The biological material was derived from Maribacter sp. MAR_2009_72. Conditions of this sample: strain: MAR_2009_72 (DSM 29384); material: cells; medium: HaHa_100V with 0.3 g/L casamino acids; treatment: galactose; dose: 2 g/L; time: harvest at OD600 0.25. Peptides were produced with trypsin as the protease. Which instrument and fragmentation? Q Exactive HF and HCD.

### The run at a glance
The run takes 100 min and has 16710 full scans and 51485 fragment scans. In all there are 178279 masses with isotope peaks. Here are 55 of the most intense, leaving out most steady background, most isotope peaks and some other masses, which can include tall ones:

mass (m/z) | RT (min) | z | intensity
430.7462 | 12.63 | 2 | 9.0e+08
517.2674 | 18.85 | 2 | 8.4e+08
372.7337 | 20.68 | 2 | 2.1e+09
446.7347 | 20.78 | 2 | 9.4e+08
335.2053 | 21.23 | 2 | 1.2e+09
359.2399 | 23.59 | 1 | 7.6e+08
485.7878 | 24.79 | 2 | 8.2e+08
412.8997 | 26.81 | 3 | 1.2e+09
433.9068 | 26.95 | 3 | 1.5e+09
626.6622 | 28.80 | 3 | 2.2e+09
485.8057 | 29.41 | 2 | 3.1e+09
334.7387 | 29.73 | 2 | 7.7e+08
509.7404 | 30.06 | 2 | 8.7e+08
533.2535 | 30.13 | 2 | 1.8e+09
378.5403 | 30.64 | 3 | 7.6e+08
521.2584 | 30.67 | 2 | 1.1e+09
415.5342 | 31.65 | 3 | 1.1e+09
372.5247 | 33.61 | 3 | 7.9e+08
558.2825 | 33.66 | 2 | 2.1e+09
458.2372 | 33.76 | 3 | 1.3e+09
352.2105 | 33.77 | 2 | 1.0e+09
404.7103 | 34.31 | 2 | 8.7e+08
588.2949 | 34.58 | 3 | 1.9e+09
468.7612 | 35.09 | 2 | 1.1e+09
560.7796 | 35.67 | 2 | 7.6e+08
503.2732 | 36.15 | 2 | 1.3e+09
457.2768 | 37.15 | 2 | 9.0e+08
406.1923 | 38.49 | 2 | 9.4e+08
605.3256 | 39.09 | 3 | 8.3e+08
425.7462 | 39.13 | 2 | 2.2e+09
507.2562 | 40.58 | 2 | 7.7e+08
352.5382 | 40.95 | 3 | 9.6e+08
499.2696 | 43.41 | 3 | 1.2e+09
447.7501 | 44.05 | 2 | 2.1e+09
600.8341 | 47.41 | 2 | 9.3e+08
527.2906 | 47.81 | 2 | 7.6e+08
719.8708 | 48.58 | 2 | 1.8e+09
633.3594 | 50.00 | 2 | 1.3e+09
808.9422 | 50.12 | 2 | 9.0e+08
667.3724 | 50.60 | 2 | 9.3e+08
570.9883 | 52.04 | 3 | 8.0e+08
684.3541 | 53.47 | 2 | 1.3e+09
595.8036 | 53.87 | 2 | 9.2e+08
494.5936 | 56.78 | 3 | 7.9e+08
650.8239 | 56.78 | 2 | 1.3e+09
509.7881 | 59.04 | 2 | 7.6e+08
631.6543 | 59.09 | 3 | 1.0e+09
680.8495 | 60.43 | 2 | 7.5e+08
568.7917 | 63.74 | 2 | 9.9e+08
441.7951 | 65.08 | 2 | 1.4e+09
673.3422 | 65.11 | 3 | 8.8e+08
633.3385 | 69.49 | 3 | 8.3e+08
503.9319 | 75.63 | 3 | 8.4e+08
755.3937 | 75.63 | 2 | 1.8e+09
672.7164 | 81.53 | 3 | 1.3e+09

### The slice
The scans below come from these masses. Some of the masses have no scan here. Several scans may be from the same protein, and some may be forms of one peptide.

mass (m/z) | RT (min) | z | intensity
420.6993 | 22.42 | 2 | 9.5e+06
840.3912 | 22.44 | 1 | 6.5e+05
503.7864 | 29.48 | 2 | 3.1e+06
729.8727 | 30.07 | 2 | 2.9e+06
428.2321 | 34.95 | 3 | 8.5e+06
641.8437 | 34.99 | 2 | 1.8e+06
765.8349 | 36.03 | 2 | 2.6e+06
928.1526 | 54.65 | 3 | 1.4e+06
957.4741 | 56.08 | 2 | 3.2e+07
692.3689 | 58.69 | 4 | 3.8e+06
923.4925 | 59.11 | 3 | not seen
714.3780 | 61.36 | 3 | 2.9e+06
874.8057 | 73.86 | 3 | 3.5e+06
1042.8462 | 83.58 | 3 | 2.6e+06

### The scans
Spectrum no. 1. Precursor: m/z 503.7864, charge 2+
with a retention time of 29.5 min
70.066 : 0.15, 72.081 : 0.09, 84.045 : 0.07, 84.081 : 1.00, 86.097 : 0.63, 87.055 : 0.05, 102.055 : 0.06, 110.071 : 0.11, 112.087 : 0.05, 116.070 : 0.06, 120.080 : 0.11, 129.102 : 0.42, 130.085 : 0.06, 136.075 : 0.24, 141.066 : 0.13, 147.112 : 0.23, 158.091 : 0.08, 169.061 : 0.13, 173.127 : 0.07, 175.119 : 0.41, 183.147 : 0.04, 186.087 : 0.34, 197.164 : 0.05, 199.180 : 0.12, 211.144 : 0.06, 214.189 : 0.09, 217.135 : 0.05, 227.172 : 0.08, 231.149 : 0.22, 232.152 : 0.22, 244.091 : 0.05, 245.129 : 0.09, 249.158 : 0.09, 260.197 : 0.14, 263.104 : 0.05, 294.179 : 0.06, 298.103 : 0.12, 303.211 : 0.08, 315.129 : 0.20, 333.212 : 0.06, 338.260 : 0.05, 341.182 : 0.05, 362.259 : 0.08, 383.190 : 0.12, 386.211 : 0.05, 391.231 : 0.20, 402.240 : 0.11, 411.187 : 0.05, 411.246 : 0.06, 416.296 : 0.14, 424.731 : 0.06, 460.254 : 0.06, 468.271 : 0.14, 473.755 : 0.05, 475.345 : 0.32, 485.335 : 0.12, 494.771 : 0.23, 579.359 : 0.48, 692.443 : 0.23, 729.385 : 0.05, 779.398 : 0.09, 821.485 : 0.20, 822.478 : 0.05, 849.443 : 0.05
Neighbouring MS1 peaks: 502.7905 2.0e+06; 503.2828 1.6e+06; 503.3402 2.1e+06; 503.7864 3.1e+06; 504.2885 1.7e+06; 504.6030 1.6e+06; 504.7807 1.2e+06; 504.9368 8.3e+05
Candidate: EANLYKLR
Probability correct: 65%
Source protein: tRNA (Guanine-N1)-methyltransferase (V1I91_12695, A0ABU7IVG7, Maribacter cobaltidurans), if the peptide is right
Annotation: imm E-H2O 84.05, imm K-NH3 84.08, imm L/I 86.10, imm N 87.06, a1 102.06, imm R-NH3 112.09, imm Y 136.08, y1-NH3 158.09, y1 175.12, b3-NH3 298.10, b3 315.13, b4-NH3 411.19, y3 416.30, y4 579.36, y5 692.44

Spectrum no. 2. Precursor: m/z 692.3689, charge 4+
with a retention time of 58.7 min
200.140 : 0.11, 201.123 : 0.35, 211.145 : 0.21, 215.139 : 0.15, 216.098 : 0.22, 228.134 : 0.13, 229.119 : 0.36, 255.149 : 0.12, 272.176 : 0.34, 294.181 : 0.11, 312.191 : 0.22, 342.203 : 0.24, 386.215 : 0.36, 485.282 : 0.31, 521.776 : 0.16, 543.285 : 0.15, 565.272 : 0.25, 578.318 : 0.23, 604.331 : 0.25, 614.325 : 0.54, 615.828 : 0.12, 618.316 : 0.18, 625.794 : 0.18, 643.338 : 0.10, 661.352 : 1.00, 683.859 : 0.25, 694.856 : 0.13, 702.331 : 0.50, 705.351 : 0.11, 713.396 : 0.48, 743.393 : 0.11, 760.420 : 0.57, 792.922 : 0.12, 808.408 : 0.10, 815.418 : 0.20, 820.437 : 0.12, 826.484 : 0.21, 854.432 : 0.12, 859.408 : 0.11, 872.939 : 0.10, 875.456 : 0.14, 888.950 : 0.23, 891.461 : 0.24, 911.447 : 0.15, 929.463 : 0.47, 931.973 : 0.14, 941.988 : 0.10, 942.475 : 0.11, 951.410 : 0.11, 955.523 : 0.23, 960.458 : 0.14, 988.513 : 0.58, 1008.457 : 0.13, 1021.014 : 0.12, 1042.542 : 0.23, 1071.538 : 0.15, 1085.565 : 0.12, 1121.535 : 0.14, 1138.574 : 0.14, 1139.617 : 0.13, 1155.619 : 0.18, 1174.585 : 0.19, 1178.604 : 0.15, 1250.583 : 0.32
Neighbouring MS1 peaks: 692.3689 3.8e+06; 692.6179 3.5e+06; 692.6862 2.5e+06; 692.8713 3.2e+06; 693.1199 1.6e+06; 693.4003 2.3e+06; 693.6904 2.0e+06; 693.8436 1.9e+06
Candidate: VTPITLTSADQFRPGPPPMVGSEQLK
Probability correct: 99%
Annotation: b2 201.12, internal TPI-H2O 294.18, internal TPI 312.19, y10 2+ 543.29, y5 604.33, y6-H2O 643.34, y6 661.35, y7-NH3 743.39, y7 760.42, b15 2+ 792.92, y15 2+ 820.44, y16-H2O 2+ 875.46, y8 891.46, y9 988.51, y19 2+ 1021.01, y20 2+ 1071.54, y10 1085.57, y22 2+ 1178.60

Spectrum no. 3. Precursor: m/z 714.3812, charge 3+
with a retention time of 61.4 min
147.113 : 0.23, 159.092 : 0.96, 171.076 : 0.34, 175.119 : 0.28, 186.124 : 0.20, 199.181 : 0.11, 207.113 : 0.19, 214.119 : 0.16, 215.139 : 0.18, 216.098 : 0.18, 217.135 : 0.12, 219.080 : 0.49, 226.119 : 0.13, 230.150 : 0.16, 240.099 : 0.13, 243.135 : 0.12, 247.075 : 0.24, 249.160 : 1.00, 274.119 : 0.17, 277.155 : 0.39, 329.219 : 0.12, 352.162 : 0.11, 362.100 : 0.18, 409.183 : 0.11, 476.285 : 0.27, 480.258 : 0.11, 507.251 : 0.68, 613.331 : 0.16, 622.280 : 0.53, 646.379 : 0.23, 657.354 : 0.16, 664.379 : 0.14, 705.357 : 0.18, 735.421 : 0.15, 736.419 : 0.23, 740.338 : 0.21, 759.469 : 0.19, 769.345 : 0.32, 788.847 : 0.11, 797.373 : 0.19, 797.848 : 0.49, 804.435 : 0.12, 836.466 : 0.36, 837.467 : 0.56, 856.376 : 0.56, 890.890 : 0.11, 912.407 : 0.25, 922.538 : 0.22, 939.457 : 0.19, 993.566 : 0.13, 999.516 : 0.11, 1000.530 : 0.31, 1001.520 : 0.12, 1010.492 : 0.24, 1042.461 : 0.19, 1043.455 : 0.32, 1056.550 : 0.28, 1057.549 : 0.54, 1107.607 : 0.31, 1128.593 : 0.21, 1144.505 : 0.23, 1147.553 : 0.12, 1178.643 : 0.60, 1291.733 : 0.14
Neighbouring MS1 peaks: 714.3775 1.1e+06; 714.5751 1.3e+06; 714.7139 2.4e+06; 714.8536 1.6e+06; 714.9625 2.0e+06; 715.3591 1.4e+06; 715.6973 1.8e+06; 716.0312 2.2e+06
Candidate: YLEQTNTIANAYLEELKK
Probability correct: 90%
Annotation: y1 147.11, a2 249.16, b2 277.16, y5 646.38, y6 759.47, y14 2+ 804.44, y7 922.54, y8 993.57, y9 1107.61, y10 1178.64, y11 1291.73

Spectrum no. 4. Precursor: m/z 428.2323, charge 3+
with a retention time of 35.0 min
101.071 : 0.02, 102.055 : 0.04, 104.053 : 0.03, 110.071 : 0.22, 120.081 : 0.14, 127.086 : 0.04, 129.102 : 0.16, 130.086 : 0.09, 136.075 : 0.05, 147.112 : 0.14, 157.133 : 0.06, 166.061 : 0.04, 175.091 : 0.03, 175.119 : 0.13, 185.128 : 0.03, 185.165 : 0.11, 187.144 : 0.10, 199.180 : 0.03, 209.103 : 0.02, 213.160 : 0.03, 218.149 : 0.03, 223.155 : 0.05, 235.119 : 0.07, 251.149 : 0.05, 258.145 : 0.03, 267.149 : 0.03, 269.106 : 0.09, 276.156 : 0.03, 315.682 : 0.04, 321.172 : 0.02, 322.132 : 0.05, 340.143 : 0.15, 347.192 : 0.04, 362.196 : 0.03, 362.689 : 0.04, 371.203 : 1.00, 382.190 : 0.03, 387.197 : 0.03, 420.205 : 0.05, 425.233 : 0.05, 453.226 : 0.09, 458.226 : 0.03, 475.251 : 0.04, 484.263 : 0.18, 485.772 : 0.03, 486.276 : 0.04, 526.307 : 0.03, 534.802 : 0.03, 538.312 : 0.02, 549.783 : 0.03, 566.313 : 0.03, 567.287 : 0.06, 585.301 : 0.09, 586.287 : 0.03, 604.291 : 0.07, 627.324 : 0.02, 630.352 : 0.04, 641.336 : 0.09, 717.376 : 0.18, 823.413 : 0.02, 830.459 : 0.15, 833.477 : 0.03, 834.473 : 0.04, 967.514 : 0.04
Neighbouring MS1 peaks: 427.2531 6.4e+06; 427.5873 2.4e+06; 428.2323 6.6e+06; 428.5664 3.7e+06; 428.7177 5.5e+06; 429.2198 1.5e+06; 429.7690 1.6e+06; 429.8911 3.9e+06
Candidate: IAMHIIEQAEK
Probability correct: 99%
Annotation: imm Q 101.07, imm E 102.06, imm M 104.05, imm H 110.07, y1-H2O 129.10, y1-NH3 130.09, y1 147.11, a2 157.13, b2 185.13, y2-H2O 258.15, y2 276.16, internal AMH 340.14, y3 347.19, internal MHI 382.19, a4 425.23, b4 453.23, y4-NH3 458.23, y4 475.25, y8 2+ 484.26, a5 538.31, y9 2+ 549.78, b5 566.31, y10 2+ 585.30, y5-H2O 586.29, y5 604.29, y6 717.38, y7 830.46, y8 967.51

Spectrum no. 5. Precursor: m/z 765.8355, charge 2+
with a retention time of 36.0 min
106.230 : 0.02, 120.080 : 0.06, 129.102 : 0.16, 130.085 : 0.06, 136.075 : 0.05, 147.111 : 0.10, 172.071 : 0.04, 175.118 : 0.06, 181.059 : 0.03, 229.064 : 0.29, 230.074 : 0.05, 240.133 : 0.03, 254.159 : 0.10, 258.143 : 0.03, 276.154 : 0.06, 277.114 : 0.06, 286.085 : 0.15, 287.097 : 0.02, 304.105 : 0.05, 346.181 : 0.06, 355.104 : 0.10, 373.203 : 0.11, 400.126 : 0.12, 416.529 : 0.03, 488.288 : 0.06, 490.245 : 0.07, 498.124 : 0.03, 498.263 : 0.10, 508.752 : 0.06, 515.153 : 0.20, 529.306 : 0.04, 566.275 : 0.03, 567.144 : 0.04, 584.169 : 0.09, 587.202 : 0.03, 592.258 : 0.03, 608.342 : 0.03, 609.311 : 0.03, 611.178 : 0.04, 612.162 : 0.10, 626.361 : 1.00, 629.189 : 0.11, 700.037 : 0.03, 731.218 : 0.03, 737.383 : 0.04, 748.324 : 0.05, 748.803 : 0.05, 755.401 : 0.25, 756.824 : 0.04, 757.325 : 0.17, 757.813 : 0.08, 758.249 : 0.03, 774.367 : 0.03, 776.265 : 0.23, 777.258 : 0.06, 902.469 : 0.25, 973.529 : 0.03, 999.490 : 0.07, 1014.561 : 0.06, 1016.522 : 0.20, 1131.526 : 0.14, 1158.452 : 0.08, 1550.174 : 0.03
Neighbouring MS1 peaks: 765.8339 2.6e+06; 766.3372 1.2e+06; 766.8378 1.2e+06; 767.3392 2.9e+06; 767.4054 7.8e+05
Candidate: no peptide assigned

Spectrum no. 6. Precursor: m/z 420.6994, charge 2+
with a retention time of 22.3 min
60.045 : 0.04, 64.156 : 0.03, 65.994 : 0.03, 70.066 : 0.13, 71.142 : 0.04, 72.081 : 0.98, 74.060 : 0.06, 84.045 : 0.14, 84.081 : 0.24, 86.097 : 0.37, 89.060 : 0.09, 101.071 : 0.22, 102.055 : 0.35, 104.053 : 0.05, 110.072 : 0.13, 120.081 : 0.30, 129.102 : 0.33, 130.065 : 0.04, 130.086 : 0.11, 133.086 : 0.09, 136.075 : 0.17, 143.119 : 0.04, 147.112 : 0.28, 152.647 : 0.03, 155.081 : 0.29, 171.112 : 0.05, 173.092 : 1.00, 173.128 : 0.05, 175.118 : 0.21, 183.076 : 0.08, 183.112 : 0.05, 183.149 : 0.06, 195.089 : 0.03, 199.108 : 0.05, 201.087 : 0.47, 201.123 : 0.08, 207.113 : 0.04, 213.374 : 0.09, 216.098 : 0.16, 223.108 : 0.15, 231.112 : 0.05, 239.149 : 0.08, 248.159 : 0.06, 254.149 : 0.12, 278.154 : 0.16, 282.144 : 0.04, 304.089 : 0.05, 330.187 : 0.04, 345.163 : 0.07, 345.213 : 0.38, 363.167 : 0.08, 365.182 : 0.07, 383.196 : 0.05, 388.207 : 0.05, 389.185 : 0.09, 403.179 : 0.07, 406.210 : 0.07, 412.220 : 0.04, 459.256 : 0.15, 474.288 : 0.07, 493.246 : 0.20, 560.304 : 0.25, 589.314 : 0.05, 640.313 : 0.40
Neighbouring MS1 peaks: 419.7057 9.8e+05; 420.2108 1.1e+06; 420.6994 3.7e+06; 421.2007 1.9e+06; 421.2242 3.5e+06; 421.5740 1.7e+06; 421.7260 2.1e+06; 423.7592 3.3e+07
Candidate: AEFSQMK
Probability correct: 99%
Annotation: imm S 60.05, imm E-H2O 84.05, imm K-NH3 84.08, imm Q 101.07, imm E 102.06, imm M 104.05, imm F 120.08, y1-H2O 129.10, y1-NH3 130.09, y1 147.11, a2 173.09, b2-H2O 183.08, b2 201.09, y2 278.15, internal FSQ 363.17, y3-NH3 389.19, y3 406.21, y4 493.25, y5 640.31

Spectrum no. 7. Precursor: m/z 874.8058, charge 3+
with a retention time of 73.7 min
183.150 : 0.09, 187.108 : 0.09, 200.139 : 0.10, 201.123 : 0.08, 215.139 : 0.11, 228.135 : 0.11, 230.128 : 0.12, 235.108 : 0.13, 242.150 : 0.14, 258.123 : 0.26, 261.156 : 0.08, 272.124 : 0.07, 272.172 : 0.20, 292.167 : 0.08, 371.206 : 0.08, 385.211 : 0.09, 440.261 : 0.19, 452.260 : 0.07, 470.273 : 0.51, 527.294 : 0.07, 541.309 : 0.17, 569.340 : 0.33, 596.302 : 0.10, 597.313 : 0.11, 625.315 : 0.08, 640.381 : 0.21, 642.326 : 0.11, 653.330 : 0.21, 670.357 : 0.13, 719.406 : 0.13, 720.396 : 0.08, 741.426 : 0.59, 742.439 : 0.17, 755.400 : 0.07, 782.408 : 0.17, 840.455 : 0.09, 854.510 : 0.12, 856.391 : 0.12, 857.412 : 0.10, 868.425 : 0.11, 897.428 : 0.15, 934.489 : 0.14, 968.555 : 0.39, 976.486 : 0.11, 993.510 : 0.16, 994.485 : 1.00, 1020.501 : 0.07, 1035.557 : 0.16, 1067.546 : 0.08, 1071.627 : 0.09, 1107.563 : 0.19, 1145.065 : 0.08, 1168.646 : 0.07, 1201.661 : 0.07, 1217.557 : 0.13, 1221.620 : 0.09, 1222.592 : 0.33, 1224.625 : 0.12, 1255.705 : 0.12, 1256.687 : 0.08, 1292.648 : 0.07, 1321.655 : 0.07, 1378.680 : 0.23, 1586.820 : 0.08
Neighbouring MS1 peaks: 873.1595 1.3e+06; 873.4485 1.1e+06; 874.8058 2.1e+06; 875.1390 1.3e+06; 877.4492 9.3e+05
Candidate: unidentified

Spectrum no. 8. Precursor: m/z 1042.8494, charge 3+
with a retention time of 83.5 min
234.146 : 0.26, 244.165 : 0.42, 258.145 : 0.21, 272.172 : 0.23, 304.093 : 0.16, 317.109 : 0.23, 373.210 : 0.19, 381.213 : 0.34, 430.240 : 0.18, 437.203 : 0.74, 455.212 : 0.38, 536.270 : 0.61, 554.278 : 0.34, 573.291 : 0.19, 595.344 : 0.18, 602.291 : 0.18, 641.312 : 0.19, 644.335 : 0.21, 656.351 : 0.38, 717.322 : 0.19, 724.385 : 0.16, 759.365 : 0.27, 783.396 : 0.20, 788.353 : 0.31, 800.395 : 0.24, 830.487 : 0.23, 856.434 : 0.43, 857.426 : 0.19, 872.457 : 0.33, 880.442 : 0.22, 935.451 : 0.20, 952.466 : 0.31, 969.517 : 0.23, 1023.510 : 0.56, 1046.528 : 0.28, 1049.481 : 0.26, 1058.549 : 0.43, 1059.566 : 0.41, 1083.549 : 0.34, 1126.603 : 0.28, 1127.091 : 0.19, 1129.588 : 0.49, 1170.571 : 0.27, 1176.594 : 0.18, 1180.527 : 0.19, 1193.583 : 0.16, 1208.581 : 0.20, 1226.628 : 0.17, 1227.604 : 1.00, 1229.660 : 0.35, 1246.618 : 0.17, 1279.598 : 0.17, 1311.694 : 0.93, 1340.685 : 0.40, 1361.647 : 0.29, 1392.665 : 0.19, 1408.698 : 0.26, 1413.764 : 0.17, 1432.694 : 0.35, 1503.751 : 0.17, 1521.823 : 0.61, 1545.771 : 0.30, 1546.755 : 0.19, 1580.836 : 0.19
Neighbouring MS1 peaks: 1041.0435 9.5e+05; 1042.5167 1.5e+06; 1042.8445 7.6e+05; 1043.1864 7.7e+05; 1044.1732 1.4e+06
Candidate: QLTSMSGLIDFLSNDYLGFANNETLFSK selected as M+1
Probability correct: 85%
Annotation: y2 234.15, internal SGL 258.15, internal SND 317.11, y3 381.21, y5 595.34, y6 724.39, b8-H2O 800.40, y8-NH3 935.45, y8 952.47, y9 1023.51, b10 1046.53, y10 1170.57, b11 1193.58, y11 1227.60, y12 1340.69, y13 1503.75

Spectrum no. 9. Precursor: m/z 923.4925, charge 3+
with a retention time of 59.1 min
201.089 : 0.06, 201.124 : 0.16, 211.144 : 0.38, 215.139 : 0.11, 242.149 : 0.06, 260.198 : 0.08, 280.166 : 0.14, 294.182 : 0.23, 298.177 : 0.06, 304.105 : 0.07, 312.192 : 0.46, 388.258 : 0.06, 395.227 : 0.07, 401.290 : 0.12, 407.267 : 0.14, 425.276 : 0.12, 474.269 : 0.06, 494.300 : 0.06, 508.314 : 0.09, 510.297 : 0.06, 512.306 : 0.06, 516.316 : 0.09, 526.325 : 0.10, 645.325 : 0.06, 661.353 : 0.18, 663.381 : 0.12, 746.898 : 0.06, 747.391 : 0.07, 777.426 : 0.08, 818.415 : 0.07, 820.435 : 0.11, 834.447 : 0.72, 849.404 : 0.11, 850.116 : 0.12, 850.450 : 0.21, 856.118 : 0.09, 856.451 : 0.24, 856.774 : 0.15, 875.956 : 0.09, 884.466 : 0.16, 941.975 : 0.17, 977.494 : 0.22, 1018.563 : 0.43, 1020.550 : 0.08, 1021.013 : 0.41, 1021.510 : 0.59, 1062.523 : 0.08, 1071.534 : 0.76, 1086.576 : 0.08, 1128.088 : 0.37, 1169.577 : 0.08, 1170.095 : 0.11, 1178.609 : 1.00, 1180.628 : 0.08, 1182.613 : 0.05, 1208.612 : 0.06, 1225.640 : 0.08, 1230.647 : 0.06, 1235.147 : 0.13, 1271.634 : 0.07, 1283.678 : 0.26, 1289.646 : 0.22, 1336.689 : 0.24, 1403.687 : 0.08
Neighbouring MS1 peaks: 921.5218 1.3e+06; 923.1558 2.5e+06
Candidate: VTPITLTSADQFRPGPPPMVGSEQLK selected as M+2
Probability correct: 99%
Annotation: b2 201.12, internal PI 211.14, internal IT 215.14, internal QL 242.15, y2 260.20, b3-H2O 280.17, internal TPI-H2O 294.18, b3 298.18, internal TPI 312.19, y3 388.26, internal PITL 425.28, b5-H2O 494.30, b5 512.31, internal PITLT 526.33, y6 661.35, y14 2+ 746.90, y15 2+ 820.44, y24 3+ 856.12, y24 3+ iso1 856.45, y16-NH3 2+ 875.96, y16 2+ 884.47, y17 2+ 941.98, y18 2+ 977.49, y19 2+ 1021.01, y19 2+ iso1 1021.51, y20-H2O 2+ 1062.52, y20 2+ 1071.53, y21 2+ 1128.09, y22-H2O 2+ 1169.58, y22-NH3 2+ 1170.10, y22 2+ 1178.61, y11 1182.61, y23 2+ 1235.15, y24 2+ 1283.68, y13 1336.69

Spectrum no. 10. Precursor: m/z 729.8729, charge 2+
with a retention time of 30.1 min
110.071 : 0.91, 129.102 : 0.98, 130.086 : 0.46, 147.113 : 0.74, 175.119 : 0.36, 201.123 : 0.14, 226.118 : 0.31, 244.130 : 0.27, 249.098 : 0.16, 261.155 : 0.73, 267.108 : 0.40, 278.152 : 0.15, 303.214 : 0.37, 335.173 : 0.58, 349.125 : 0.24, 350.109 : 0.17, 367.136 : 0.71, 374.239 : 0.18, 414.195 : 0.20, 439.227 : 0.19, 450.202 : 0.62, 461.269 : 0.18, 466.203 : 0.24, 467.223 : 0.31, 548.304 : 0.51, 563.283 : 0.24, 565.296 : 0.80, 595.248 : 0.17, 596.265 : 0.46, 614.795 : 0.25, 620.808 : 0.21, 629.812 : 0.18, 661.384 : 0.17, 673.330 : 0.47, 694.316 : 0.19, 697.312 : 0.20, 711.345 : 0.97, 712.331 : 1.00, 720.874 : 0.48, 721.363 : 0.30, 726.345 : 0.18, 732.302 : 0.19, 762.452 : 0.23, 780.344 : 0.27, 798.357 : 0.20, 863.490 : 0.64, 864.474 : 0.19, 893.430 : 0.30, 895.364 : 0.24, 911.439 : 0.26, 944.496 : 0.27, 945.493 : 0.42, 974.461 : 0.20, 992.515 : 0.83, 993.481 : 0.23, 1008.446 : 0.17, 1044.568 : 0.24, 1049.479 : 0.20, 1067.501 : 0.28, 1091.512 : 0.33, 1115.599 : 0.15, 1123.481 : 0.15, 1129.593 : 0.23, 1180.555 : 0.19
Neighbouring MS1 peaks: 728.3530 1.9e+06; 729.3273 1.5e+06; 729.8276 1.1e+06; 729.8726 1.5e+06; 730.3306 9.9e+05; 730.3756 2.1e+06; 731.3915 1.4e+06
Candidate: ISEHETTISSLNK
Probability correct: 99%
Source protein: tRNA (Guanine-N1)-methyltransferase (V1I91_12695, A0ABU7IVG7, Maribacter cobaltidurans)
Annotation: imm H 110.07, y1-H2O 129.10, y1-NH3 130.09, y1 147.11, b2 201.12, y2-NH3 244.13, internal EH-H2O 249.10, y2 261.16, internal EH 267.11, y3 374.24, a4 439.23, y4 461.27, b4 467.22, y5 548.30, y10 2+ 565.30, b5 596.27, y11-H2O 2+ 620.81, y11 2+ 629.81, y6 661.38, y12 2+ 673.33, b6 697.31, precursor-H2O 2+ 720.87, precursor-NH3 2+ 721.36, b7-H2O 780.34, b7 798.36, y8 863.49, b8-H2O 893.43, b8 911.44, y9 992.52, b10-H2O 1067.50, y10 1129.59

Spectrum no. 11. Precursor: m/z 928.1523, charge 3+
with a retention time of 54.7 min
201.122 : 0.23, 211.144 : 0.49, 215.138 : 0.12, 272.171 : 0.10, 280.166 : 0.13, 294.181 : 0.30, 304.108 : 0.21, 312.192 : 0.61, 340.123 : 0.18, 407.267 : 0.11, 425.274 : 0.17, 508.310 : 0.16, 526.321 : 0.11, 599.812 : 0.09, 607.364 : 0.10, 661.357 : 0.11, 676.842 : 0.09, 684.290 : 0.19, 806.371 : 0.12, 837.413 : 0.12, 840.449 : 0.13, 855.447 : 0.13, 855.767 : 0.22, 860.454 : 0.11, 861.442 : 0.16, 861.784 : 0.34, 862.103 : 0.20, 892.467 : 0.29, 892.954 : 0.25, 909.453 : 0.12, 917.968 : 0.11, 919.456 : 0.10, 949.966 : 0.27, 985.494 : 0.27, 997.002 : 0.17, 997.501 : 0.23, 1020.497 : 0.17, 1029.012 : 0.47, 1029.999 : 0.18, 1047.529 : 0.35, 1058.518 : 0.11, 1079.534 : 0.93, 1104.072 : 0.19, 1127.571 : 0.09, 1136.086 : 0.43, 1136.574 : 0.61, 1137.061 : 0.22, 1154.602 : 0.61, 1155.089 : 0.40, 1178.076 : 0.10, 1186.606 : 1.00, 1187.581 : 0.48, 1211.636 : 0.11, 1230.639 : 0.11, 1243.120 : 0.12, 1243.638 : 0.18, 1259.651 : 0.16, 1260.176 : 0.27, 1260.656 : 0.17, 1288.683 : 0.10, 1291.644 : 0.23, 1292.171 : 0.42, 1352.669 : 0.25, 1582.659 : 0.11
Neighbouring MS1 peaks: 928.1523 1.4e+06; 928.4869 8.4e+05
Compared with scan 2, this peptide measures about 15.99 Da heavier. Recurring here: scan 2's b2 and y6. Moved by the same mass, divided by the ion's charge: that scan's y19 2+ to 1029.01, y20 2+ to 1079.53, y22 2+ to 1186.61.
Candidate: VTPITLTSADQFRPGPPPM(ox)VGSEQLK
Probability correct: 90%
Annotation: b2 201.12, b3-H2O 280.17, internal TPI-H2O 294.18, internal TPI 312.19, internal PITL 425.27, internal PITLT 526.32, y11 2+ 599.81, y6 661.36, y13 2+ 676.84, y24 3+ 861.44, y16 2+ 892.47, y17 2+ 949.97, y18 2+ 985.49, y19-NH3 2+ 1020.50, y19 2+ 1029.01, y20-CH4SO 2+ 1047.53, y20 2+ 1079.53, y21-CH4SO 2+ 1104.07, y21-NH3 2+ 1127.57, y21 2+ 1136.09, y22-CH4SO 2+ 1154.60, y22-NH3 2+ 1178.08, y22 2+ 1186.61, y23 2+ 1243.12, y13-CH4SO 1288.68, y24 2+ 1291.64, y13 1352.67

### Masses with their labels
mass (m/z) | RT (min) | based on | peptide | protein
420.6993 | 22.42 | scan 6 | AEFSQMK | -
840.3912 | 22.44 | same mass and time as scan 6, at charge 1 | AEFSQMK | -
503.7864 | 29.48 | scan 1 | EANLYKLR (uncertain) | tRNA (Guanine-N1)-methyltransferase (A0ABU7IVG7), if the peptide is right
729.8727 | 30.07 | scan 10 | ISEHETTISSLNK | tRNA (Guanine-N1)-methyltransferase (A0ABU7IVG7)
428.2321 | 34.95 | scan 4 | IAMHIIEQAEK | -
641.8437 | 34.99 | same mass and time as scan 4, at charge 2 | IAMHIIEQAEK | -
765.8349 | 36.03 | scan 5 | unknown | -
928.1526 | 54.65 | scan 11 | VTPITLTSADQFRPGPPPM(ox)VGSEQLK | -
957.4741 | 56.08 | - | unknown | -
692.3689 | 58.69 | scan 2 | VTPITLTSADQFRPGPPPMVGSEQLK | -
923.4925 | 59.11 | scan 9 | VTPITLTSADQFRPGPPPMVGSEQLK selected as M+2 | -
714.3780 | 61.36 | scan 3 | YLEQTNTIANAYLEELKK | -
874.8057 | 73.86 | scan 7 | unknown | -
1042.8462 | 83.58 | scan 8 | QLTSMSGLIDFLSNDYLGFANNETLFSK selected as M+1 | -